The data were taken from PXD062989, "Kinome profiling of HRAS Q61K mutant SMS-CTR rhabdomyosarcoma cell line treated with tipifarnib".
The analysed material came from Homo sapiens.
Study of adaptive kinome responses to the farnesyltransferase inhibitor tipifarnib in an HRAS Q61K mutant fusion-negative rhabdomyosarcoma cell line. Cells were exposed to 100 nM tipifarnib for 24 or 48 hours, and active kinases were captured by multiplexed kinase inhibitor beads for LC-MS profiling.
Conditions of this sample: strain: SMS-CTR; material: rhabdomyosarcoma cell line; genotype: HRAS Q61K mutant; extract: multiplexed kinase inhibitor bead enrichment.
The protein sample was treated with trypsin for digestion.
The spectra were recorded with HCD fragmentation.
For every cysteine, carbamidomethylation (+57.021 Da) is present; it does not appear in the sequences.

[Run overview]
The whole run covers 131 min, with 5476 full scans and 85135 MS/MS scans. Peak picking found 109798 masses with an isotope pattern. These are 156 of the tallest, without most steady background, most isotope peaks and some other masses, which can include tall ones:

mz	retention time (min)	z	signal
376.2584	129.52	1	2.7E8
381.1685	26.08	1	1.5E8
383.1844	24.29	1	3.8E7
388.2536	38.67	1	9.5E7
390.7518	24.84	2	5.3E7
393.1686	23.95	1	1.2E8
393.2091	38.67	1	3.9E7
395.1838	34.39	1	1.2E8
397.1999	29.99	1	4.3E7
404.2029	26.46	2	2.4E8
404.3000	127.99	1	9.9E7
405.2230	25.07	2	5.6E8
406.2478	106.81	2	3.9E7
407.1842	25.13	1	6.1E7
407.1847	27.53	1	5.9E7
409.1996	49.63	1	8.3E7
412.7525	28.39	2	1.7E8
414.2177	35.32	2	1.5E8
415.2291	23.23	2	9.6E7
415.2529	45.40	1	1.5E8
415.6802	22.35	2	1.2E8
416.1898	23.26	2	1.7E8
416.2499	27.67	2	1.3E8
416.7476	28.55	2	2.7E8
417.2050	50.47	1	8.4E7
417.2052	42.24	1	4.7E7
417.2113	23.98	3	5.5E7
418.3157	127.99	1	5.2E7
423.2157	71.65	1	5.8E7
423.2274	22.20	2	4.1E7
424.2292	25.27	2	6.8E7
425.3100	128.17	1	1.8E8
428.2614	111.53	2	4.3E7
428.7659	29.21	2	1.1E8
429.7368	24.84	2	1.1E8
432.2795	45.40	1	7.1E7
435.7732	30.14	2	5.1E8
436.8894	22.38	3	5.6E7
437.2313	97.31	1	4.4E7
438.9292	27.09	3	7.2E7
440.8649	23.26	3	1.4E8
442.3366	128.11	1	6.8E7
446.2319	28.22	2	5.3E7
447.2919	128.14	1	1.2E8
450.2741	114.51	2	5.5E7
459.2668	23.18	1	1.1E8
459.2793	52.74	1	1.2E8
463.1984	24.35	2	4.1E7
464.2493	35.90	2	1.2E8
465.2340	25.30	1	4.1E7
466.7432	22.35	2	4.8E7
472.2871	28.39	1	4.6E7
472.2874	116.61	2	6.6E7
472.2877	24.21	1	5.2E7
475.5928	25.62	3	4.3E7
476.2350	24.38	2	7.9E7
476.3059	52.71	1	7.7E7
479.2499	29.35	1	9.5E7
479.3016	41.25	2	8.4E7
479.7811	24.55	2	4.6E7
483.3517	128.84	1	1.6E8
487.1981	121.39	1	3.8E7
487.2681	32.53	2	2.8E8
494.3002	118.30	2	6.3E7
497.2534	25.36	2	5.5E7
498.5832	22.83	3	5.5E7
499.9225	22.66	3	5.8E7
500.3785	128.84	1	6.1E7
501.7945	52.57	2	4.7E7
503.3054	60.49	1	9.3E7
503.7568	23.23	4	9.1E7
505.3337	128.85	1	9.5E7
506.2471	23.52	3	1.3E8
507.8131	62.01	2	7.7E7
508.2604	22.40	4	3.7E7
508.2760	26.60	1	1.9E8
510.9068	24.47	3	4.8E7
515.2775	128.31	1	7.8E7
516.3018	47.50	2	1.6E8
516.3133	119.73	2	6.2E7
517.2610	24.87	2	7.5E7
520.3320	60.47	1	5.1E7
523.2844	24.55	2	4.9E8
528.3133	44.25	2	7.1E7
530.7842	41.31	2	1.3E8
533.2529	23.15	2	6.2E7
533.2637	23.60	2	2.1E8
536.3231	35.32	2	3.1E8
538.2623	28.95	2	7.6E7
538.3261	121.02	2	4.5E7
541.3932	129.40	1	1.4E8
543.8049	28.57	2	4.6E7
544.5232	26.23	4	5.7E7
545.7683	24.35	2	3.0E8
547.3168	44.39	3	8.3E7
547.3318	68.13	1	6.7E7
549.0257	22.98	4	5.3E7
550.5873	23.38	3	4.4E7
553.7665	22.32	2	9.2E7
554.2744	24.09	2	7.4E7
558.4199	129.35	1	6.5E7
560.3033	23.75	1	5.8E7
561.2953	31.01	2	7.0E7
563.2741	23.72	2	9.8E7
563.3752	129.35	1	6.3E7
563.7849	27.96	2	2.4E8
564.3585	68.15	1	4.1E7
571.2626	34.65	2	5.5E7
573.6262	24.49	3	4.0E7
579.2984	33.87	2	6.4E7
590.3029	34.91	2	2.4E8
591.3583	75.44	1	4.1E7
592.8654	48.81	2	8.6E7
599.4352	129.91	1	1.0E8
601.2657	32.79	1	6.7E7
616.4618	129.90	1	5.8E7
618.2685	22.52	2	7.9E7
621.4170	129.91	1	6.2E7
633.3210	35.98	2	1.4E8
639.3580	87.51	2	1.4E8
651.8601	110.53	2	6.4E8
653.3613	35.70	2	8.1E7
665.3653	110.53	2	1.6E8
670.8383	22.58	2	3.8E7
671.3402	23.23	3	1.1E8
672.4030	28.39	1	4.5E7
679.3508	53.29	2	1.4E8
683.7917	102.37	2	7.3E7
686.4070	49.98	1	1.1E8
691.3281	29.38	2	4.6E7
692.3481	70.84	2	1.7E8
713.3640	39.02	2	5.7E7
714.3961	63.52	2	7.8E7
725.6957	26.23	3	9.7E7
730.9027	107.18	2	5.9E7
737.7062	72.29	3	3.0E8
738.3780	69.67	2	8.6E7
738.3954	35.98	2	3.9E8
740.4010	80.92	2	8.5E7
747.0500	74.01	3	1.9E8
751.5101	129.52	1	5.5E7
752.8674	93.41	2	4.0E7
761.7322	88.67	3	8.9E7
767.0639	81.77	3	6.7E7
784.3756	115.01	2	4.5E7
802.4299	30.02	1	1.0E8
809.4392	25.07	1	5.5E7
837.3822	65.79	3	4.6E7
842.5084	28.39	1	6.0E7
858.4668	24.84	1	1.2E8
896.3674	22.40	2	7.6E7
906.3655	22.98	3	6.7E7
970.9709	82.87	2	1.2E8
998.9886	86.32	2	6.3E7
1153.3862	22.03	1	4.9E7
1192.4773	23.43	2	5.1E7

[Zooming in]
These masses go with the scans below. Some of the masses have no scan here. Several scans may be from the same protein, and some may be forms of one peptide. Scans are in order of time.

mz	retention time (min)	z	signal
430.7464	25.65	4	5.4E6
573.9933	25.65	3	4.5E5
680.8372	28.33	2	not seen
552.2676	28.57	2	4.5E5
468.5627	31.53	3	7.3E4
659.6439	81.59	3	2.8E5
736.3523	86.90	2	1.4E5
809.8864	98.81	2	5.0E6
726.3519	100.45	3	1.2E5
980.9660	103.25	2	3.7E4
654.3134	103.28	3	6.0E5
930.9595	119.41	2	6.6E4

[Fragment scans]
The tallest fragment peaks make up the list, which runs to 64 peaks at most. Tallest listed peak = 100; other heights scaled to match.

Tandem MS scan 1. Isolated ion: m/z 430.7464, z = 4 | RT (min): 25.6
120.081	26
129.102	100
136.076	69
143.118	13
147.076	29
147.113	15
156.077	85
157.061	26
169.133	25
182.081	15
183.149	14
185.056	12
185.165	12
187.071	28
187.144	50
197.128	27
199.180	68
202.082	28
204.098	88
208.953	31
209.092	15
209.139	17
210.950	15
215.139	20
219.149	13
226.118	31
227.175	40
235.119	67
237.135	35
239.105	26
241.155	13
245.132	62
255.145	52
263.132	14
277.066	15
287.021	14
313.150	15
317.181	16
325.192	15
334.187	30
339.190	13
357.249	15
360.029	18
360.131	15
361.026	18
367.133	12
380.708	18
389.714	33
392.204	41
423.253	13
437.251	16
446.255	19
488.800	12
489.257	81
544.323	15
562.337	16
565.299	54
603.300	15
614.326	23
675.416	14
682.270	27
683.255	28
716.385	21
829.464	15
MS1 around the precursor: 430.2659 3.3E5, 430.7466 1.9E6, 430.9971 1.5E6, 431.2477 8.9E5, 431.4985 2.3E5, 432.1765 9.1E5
Fragment ions: 156.077 y1 | 255.145 y2 | 392.204 y3 | 489.257 y4 | 245.132 y4^2 | 603.300 y5 | 716.385 y6 | 829.464 y7 | 202.082 b2 | 339.190 b6^2 | 389.714 b7^2 | 446.255 b8^2 | 237.135 y2-H2O | 185.056 b2-NH3 | 313.150 b3-NH3 | 380.708 b7-H2O^2 | 437.251 b8-H2O^2 | 334.187 internal PHV | 562.337 internal PIHTI | 675.416 internal PIHTII
Possible identities: {"SNKPIHTIILNPHVH": 0.99}

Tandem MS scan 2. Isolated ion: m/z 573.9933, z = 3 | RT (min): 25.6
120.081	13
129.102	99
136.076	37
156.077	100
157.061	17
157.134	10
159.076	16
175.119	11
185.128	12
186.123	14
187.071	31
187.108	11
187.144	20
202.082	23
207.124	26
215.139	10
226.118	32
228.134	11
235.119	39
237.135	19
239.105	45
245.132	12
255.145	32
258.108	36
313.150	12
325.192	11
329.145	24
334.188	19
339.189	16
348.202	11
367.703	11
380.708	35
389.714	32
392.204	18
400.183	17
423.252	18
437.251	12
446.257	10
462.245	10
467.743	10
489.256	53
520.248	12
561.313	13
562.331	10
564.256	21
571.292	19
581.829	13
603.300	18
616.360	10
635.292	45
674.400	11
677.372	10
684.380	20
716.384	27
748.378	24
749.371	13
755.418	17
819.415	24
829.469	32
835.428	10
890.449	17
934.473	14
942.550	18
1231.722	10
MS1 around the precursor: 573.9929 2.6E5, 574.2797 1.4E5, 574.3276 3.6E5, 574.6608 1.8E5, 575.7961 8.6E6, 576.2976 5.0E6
The same neutral mass as scan 1, in a different charge state and at about the same time. The peaks in common include that scan's y1, y2, y3, y4, y4^2, y5, y6 and y7.
Fragment ions: 156.077 y1 | 255.145 y2 | 392.204 y3 | 489.256 y4 | 245.132 y4^2 | 603.300 y5 | 716.384 y6 | 829.469 y7 | 942.550 y8 | 202.082 b2 | 677.372 b6 | 339.189 b6^2 | 389.714 b7^2 | 446.257 b8^2 | 1231.722 b11 | 616.360 b11^2 | 237.135 y2-H2O | 581.829 y10-H2O^2 | 313.150 b3-NH3 | 380.708 b7-H2O^2 | 437.251 b8-H2O^2 | 334.188 internal PHV | 348.202 internal PIH | 462.245 internal LNPH | 562.331 internal PIHTI
Possible identities: {"SNKPIHTIILNPHVH": 0.99}

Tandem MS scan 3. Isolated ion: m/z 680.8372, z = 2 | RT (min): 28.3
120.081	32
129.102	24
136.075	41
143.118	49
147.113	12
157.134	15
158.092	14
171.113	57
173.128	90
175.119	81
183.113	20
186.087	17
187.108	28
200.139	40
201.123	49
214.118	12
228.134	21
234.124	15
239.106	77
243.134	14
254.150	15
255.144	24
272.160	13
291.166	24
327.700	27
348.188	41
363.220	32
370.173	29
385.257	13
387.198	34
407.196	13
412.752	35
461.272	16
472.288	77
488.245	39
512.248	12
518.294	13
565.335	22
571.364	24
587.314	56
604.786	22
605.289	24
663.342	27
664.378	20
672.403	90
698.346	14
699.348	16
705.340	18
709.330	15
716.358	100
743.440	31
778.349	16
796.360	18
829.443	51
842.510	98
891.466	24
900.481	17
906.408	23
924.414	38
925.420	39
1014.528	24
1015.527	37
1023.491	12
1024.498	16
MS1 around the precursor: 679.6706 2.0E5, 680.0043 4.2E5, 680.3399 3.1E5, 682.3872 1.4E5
Fragment ions: 147.113 y1 | 705.340 y6 | 228.134 b2 | 129.102 y1-H2O | 200.139 a2
Possible identities: {"NLTNNVDLDNTK": 0.45, "ELCLQEPSDLR selected as M+1": 0.15, "anything else": 0.40}
The fragments do not clearly separate these candidates.

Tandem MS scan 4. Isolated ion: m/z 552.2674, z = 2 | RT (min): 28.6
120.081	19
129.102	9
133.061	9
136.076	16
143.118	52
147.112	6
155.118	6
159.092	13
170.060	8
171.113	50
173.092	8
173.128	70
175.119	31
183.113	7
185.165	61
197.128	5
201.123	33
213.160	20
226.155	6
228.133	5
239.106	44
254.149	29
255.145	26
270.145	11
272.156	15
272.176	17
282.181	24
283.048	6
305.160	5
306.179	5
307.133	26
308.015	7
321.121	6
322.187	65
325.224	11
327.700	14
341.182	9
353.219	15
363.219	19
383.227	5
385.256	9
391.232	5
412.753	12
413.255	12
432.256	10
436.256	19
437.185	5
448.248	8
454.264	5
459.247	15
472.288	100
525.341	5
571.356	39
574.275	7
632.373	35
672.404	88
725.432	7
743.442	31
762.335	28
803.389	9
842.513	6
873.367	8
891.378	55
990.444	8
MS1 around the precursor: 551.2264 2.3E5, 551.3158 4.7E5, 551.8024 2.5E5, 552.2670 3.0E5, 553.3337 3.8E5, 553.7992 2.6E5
Fragment ions: 175.119 y1 | 459.247 y3 | 574.275 y4 | 762.335 y6 | 891.378 y7 | 990.444 y8 | 213.160 b2 | 873.367 y7-H2O | 437.185 y7-H2O^2 | 185.165 a2 | 120.081 immonium F
Possible identities: {"LVEGMDFHR": 0.98}

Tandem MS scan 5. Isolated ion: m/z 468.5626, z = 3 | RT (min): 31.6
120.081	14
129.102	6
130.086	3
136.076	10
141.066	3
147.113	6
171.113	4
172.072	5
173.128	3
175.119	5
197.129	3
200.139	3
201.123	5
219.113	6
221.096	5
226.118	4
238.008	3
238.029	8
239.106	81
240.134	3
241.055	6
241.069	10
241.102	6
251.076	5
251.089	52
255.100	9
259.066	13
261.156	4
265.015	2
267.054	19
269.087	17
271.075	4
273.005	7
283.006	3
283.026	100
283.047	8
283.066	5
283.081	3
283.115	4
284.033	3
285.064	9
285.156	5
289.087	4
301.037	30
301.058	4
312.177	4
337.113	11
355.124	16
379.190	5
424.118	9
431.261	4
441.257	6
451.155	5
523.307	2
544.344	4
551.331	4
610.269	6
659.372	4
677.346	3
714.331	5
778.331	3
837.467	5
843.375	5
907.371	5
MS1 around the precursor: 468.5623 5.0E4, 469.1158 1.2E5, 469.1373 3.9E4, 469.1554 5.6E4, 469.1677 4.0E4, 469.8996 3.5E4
Fragment ions: 175.119 y1 | 312.177 y2 | 778.331 y6 | 907.371 y7 | 171.113 b2 | 285.156 b3 | 714.331 y6-CH4SO | 843.375 y7-CH4SO | 120.081 immonium F
Possible identities: {"LGNLVEGM[Oxidation]DFHR": 0.55, "anything else": 0.45}

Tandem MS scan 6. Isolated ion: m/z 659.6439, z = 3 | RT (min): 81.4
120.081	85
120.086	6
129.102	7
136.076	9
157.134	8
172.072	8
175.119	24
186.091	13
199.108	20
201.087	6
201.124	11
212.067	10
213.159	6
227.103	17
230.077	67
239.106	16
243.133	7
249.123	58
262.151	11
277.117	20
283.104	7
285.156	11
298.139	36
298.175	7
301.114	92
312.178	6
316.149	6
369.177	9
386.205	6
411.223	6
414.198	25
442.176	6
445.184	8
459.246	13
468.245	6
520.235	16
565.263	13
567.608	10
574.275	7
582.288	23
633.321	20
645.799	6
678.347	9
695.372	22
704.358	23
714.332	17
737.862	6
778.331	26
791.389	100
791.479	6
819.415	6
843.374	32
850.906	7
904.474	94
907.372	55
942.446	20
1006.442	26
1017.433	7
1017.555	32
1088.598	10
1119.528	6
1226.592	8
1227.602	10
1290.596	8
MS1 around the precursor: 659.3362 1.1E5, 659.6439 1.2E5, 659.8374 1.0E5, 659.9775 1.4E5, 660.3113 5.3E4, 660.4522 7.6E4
Against scan 4, the neutral mass is about 873.39 Da heavier. Recurring here: that scan's y1, y3 and y4.
Fragment ions: 175.119 y1 | 312.178 y2 | 459.246 y3 | 574.275 y4 | 778.331 y6 | 907.372 y7 | 1006.442 y8 | 1119.528 y9 | 1290.596 y11 | 645.799 y11^2 | 737.862 y13^2 | 850.906 y15^2 | 567.608 y15^3 | 277.117 b2 | 714.332 y6-CH4SO | 843.374 y7-CH4SO | 445.184 y7-H2O^2 | 942.446 y8-CH4SO | 1226.592 y11-CH4SO | 249.123 a2 | 285.156 internal LGN | 298.139 internal PEA | 411.223 internal PEAL | 468.245 internal PEALG | 582.288 internal PEALGN | 120.081 immonium F | 1227.602 y11-CH4SO 13C
Possible identities: {"FEPEALGNLVEGM[Oxidation]DFHR": 0.99}

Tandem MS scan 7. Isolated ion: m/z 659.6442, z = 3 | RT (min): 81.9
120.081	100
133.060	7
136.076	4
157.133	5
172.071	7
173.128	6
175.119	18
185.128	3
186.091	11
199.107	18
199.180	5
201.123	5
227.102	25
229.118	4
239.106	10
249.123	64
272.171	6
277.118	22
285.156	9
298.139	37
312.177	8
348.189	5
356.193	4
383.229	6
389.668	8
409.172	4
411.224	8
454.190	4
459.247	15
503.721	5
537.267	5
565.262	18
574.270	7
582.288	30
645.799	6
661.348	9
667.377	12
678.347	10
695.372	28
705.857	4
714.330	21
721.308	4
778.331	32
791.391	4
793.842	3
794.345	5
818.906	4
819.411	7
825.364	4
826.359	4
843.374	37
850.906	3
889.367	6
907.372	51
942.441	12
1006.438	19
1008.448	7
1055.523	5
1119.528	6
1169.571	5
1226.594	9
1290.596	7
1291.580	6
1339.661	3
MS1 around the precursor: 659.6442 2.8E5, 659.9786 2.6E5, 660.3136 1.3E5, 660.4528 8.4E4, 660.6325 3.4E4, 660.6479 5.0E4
Same precursor as scan 6. Shared peaks include scan 6's y4, y6, y7, y8, y9, y11, y11^2 and y15^2.
Fragment ions: 175.119 y1 | 312.177 y2 | 459.247 y3 | 574.270 y4 | 721.308 y5 | 778.331 y6 | 389.668 y6^2 | 907.372 y7 | 454.190 y7^2 | 1006.438 y8 | 503.721 y8^2 | 1119.528 y9 | 1290.596 y11 | 645.799 y11^2 | 850.906 y15^2 | 277.118 b2 | 714.330 y6-CH4SO | 843.374 y7-CH4SO | 889.367 y7-H2O | 942.441 y8-CH4SO | 1055.523 y9-CH4SO | 1169.571 y10-CH4SO | 1226.594 y11-CH4SO | 818.906 y15-CH4SO^2 | 1339.661 b13-CH4SO | 249.123 a2 | 157.133 internal AL-CO | 172.071 internal GN | 185.128 internal AL | 199.107 internal EP-CO | 201.123 internal VE-CO | 227.102 internal EP | 229.118 internal VE | 285.156 internal LGN | 298.139 internal PEA | 356.193 internal ALGN | 411.224 internal PEAL | 582.288 internal PEALGN | 120.081 immonium F | 819.411 y15-CH4SO^2 13C
Possible identities: {"FEPEALGNLVEGM[Oxidation]DFHR": 0.99}

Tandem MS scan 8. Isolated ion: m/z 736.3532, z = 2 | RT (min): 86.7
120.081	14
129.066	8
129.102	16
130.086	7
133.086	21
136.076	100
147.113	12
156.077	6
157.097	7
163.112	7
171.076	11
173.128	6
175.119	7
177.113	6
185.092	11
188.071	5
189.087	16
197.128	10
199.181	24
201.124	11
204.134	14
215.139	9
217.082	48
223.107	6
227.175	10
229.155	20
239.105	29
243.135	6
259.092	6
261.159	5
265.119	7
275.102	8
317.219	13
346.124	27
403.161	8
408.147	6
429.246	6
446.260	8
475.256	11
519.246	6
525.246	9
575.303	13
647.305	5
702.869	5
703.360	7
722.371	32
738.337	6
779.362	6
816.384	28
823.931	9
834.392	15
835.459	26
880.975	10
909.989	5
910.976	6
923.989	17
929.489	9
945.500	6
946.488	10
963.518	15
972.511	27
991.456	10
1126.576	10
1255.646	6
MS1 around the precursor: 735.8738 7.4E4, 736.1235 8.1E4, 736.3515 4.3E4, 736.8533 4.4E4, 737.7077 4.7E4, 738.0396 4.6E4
Fragment ions: 147.113 y1 | 204.134 y2 | 317.219 y3 | 446.260 y4 | 575.303 y5 | 722.371 y6 | 835.459 y7 | 963.518 y8 | 1126.576 y9 | 217.082 b2 | 346.124 b3 | 129.102 y1-H2O | 130.086 y1-NH3 | 945.500 y8-H2O | 946.488 y8-NH3 | 189.087 a2 | 215.139 internal EL-CO | 243.135 internal EL | 259.092 internal EE | 261.159 internal LF | 519.246 internal LFEE | 120.081 immonium F | 136.076 immonium Y
Possible identities: {"TDEYQLFEELGK": 0.99}

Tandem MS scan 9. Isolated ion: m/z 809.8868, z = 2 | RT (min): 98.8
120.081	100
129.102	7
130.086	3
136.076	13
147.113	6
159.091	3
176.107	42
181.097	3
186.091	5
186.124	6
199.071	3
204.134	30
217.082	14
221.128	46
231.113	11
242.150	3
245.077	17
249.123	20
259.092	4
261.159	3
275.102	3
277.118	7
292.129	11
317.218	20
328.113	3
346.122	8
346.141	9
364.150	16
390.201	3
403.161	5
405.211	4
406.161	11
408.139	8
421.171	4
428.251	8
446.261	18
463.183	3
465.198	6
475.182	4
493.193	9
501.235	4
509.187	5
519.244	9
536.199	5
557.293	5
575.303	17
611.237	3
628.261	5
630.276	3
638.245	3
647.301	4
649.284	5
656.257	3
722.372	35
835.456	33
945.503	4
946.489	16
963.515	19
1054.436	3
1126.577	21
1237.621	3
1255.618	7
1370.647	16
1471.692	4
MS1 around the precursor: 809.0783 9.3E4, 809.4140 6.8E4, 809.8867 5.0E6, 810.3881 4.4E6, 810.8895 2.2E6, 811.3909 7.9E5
Relative to scan 8, the neutral mass is about 147.07 Da heavier. Recurring here: that scan's y2, y3, y4, y5, y6, y7, y8 and y9. Shifted by that mass: that scan's b2 to 364.150 (b3 here), b3 to 493.193 (b4 here).
Fragment ions: 147.113 y1 | 204.134 y2 | 317.218 y3 | 446.261 y4 | 575.303 y5 | 722.372 y6 | 835.456 y7 | 963.515 y8 | 1126.577 y9 | 1255.618 y10 | 1370.647 y11 | 1471.692 y12 | 249.123 b2 | 364.150 b3 | 493.193 b4 | 656.257 b5 | 129.102 y1-H2O | 130.086 y1-NH3 | 186.124 y2-H2O | 428.251 y4-H2O | 557.293 y5-H2O | 945.503 y8-H2O | 946.489 y8-NH3 | 231.113 b2-H2O | 346.141 b3-H2O | 475.182 b4-H2O | 638.245 b5-H2O | 221.128 a2 | 465.198 a4 | 628.261 a5 | 199.071 internal TD-H2O | 217.082 internal TD | 242.150 internal QL | 245.077 internal DE | 259.092 internal EE | 261.159 internal LF | 277.118 internal FE | 292.129 internal YQ | 328.113 internal TDE-H2O | 346.122 internal TDE | 390.201 internal LFE | 403.161 internal EYQ-H2O | 405.211 internal YQL | 406.161 internal FEE | 408.139 internal DEY | 421.171 internal EYQ | 509.187 internal TDEY | 519.244 internal LFEE | 536.199 internal DEYQ | 120.081 immonium F | 136.076 immonium Y
Possible identities: {"FTDEYQLFEELGK": 0.99}

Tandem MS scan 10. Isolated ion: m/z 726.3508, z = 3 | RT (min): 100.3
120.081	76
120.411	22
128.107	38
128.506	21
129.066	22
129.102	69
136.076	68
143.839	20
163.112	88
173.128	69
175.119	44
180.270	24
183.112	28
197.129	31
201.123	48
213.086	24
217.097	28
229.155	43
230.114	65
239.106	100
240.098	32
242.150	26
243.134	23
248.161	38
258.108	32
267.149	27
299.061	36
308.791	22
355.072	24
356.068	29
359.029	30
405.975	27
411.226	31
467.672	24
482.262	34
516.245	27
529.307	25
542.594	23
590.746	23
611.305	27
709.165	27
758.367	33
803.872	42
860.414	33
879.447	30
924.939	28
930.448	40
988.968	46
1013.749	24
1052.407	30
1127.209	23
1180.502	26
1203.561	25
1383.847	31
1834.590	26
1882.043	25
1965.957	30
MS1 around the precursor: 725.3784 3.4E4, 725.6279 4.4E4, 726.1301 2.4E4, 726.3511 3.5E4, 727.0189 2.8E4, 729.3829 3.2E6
Fragment ions: 248.161 y2 | 411.226 y3 | 482.262 y4 | 611.305 y5 | 758.367 y6 | 1180.502 y10 | 590.746 y10^2 | 803.872 y14^2 | 860.414 y15^2 | 988.968 y17^2 | 201.123 b2 | 129.102 y1-H2O | 183.112 b2-H2O | 173.128 a2 | 120.081 immonium F | 136.076 immonium Y
Possible identities: {"VTEQLIEAINNGDFEAYTK plus a sodium ion in place of a proton (+21.982 Da), site not determined": 0.90}

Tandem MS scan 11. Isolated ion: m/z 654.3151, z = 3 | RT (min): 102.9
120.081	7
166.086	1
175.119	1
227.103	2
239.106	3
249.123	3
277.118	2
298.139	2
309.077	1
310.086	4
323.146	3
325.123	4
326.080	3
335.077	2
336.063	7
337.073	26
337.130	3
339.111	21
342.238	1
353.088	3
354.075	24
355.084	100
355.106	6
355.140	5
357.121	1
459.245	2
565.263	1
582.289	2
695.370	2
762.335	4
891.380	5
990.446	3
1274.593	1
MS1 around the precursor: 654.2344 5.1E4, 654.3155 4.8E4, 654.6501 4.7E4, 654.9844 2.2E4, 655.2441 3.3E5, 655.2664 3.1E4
Against scan 6, the neutral mass is about 15.99 Da lighter. Recurring here: that scan's b2, y1 and y3. Moved by the same mass: that scan's y6 to 762.335, y7 to 891.380, y8 to 990.446, y11 to 1274.593.
Fragment ions: 175.119 y1 | 459.245 y3 | 762.335 y6 | 891.380 y7 | 990.446 y8 | 1274.593 y11 | 277.118 b2 | 249.123 a2 | 120.081 immonium F
Possible identities: {"FEPEALGNLVEGMDFHR": 0.90}

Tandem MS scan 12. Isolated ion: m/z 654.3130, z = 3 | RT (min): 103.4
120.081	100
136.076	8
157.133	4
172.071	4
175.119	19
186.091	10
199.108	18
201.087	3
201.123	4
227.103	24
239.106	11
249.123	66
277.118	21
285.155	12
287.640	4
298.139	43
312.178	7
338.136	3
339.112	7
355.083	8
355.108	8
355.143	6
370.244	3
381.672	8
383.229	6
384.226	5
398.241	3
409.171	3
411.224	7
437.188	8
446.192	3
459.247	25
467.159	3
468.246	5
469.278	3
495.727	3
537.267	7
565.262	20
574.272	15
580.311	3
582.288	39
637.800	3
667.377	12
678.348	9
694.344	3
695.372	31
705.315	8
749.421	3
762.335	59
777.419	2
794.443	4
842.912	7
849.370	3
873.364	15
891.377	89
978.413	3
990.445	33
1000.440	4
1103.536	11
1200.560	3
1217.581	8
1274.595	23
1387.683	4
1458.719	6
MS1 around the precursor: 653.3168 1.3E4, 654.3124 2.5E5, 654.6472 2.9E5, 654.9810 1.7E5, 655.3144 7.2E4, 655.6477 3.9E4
The same precursor as scan 11. Recurring here: scan 11's b2, y1, y3, y6, y7, y8 and y11.
Fragment ions: 175.119 y1 | 312.178 y2 | 459.247 y3 | 574.272 y4 | 287.640 y4^2 | 705.315 y5 | 762.335 y6 | 381.672 y6^2 | 891.377 y7 | 446.192 y7^2 | 990.445 y8 | 495.727 y8^2 | 1103.536 y9 | 1217.581 y10 | 1274.595 y11 | 637.800 y11^2 | 694.344 y12^2 | 1458.719 y13 | 842.912 y15^2 | 277.118 b2 | 873.364 y7-H2O | 437.188 y7-H2O^2 | 249.123 a2 | 172.071 internal GN | 199.108 internal EP-CO | 201.087 internal EA | 227.103 internal EP | 285.155 internal LGN | 298.139 internal PEA | 384.226 internal GNLV | 398.241 internal LGNL | 411.224 internal PEAL | 468.246 internal PEALG | 582.288 internal PEALGN | 120.081 immonium F
Possible identities: {"FEPEALGNLVEGMDFHR": 0.99}

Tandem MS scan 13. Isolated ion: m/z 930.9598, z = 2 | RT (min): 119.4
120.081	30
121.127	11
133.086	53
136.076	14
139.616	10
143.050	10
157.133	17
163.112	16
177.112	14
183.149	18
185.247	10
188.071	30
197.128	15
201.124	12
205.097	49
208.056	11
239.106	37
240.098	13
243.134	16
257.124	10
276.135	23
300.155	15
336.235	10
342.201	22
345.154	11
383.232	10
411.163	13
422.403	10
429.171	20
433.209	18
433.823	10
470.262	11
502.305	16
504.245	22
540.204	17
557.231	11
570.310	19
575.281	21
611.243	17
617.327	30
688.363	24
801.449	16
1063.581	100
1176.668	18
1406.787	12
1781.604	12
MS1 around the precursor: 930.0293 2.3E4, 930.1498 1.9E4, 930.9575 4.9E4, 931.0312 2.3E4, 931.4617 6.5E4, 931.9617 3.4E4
Fragment ions: 205.097 y1 | 276.135 y2 | 300.155 b3 | 504.245 b5 | 617.327 b6 | 688.363 b7 | 801.449 b8 | 157.133 a2 | 342.201 internal IEV | 429.171 internal QGDQ | 433.209 internal DFGL | 470.262 internal IEVQ | 120.081 immonium F
Possible identities: {"LADFGLAIEVQGDQQAW": 0.90}

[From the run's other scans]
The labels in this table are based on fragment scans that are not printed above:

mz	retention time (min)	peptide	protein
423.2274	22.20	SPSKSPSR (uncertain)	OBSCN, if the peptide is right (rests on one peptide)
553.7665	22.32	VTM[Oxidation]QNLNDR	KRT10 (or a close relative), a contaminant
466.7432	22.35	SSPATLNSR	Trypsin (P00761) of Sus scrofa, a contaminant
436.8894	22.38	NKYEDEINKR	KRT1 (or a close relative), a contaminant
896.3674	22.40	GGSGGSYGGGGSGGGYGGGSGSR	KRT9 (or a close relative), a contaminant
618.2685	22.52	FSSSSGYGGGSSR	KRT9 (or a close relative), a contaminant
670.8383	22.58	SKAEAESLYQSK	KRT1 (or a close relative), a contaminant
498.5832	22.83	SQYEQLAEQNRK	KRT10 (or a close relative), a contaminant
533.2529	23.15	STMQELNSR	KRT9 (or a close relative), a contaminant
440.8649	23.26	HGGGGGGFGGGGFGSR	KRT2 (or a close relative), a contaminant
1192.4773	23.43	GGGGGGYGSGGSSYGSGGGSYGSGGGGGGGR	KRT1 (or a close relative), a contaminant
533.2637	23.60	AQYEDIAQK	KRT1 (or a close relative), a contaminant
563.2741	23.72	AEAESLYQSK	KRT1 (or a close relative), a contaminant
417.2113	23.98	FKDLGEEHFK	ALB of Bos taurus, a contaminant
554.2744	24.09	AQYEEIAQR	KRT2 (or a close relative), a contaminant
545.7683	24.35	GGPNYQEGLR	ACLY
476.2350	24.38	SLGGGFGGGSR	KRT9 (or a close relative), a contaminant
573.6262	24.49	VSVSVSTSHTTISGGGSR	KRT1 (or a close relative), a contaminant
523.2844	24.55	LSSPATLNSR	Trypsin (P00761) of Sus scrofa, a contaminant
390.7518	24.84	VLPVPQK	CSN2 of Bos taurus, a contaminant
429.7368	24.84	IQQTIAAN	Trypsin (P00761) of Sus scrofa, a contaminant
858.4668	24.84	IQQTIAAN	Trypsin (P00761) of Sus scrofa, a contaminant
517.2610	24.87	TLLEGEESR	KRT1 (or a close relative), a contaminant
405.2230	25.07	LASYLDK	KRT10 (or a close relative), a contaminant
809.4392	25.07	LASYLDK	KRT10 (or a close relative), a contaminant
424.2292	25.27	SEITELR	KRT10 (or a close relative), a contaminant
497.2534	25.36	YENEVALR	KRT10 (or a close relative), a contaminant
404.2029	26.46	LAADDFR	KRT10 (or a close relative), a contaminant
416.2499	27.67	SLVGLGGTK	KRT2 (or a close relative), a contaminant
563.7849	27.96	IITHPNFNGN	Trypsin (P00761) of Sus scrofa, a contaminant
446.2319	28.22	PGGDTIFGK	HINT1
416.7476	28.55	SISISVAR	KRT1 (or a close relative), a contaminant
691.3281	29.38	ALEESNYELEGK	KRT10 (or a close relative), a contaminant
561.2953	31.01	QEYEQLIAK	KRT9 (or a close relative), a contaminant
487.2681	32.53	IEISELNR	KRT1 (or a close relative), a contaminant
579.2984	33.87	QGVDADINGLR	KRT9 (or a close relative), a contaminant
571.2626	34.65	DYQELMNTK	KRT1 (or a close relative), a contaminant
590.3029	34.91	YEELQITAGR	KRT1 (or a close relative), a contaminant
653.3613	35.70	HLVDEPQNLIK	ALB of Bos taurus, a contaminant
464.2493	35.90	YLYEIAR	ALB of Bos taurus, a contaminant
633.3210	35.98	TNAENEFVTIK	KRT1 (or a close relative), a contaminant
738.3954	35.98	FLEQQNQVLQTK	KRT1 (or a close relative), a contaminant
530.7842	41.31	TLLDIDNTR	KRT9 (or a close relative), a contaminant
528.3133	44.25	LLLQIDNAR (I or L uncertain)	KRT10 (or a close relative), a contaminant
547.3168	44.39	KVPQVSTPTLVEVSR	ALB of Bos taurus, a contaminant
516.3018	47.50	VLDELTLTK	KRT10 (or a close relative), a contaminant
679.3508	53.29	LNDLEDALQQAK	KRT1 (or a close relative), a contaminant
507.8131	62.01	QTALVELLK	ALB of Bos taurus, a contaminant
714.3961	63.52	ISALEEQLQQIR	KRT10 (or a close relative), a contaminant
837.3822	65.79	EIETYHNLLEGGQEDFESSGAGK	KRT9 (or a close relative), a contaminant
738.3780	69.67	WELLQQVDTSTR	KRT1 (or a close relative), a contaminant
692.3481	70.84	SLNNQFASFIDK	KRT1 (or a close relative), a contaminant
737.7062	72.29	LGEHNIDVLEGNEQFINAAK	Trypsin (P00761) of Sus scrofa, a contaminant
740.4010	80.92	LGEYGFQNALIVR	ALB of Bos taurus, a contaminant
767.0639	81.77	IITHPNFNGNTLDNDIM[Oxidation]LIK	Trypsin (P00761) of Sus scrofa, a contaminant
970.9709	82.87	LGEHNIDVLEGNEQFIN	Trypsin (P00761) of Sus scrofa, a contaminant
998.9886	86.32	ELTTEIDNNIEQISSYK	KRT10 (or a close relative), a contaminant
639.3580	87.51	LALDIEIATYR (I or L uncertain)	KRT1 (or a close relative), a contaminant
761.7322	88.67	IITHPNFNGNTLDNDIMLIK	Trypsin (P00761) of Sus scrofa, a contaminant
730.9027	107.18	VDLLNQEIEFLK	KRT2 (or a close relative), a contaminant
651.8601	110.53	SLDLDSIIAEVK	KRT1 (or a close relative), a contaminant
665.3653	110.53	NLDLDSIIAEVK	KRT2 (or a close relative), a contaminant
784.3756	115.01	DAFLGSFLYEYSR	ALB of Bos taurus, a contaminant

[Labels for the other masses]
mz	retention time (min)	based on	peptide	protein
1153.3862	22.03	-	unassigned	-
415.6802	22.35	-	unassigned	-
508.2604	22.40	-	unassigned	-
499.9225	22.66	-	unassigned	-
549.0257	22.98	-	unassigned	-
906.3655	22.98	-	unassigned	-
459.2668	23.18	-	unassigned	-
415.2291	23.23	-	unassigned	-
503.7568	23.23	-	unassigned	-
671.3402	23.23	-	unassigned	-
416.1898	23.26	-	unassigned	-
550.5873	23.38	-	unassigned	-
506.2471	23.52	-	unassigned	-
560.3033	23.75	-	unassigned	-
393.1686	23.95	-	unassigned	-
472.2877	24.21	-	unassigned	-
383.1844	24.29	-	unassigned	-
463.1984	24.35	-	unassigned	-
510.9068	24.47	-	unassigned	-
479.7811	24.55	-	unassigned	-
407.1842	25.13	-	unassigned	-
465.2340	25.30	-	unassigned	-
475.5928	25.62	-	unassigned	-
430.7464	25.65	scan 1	SNKPIHTIILNPHVH	CAMK2D
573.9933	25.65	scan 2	SNKPIHTIILNPHVH	CAMK2D
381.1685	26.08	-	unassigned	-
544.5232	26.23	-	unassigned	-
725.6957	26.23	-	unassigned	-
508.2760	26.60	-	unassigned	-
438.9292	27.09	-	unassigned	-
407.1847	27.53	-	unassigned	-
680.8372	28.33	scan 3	NLTNNVDLDNTK (only a guess)	MNAT1, if the peptide is right
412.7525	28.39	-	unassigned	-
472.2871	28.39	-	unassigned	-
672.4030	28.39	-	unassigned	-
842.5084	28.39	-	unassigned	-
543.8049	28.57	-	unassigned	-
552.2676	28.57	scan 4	LVEGMDFHR	CAMK2D (or a close relative)
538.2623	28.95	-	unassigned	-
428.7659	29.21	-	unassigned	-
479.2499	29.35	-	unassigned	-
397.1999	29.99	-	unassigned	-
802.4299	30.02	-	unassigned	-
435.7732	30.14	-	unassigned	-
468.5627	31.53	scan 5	LGNLVEGM[Oxidation]DFHR (uncertain)	CAMK2D (or a close relative), if the peptide is right
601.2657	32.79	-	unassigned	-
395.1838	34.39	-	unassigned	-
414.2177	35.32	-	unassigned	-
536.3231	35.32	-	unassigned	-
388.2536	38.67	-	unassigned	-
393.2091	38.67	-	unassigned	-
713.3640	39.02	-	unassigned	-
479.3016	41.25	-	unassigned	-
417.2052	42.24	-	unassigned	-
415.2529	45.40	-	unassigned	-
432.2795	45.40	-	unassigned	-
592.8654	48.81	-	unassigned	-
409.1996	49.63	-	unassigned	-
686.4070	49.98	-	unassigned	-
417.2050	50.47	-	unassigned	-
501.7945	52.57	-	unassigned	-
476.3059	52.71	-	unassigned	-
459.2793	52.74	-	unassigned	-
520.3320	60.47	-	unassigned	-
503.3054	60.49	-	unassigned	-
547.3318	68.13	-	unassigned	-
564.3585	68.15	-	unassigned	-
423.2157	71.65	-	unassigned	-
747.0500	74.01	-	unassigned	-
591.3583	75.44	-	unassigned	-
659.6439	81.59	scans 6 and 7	FEPEALGNLVEGM[Oxidation]DFHR	CAMK2D (or a close relative)
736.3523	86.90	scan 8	TDEYQLFEELGK	CAMK2D
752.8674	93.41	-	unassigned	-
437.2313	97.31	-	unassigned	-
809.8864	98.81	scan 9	FTDEYQLFEELGK	CAMK2D
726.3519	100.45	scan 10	VTEQLIEAINNGDFEAYTK with a sodium ion in place of a proton (+21.982 Da); the site is not settled	CAMK2D
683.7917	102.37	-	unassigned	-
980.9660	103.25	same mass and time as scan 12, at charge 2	FEPEALGNLVEGMDFHR	CAMK2D (or a close relative)
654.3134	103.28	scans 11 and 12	FEPEALGNLVEGMDFHR	CAMK2D (or a close relative)
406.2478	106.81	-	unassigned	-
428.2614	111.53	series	probably a PEG-type polymer or detergent, one of a series 44.026 Da apart in neutral mass	-
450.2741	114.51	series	probably a PEG-type polymer or detergent, one of a series 44.026 Da apart in neutral mass	-
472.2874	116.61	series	probably a PEG-type polymer or detergent, one of a series 44.026 Da apart in neutral mass	-
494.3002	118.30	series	probably a PEG-type polymer or detergent, one of a series 44.026 Da apart in neutral mass	-
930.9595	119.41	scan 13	LADFGLAIEVQGDQQAW	CAMK2D (or a close relative)
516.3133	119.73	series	probably a PEG-type polymer or detergent, one of a series 44.026 Da apart in neutral mass	-
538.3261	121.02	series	probably a PEG-type polymer or detergent, one of a series 44.026 Da apart in neutral mass	-
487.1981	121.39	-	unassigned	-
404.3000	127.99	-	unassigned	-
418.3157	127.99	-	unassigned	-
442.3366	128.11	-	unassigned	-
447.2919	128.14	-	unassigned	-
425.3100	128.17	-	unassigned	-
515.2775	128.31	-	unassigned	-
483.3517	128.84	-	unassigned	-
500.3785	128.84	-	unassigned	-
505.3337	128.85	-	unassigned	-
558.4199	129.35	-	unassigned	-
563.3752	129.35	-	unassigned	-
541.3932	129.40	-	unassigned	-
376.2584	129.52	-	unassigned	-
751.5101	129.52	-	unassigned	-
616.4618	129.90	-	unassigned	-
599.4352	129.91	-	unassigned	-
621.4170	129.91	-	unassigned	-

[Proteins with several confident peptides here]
- Scans 1, 2, 4, 6, 7, 8, 9, 10, 11, 12 and 13: 7 peptides of Calcium/calmodulin-dependent protein kinase type II subunit delta (CAMK2D, Q13557). These scans cover residues 10-22, 155-171, 353-371, 380-396 and 406-420 of its 499 residues. 3 of the peptides could also come from a close relative. Scan 5 may belong here too.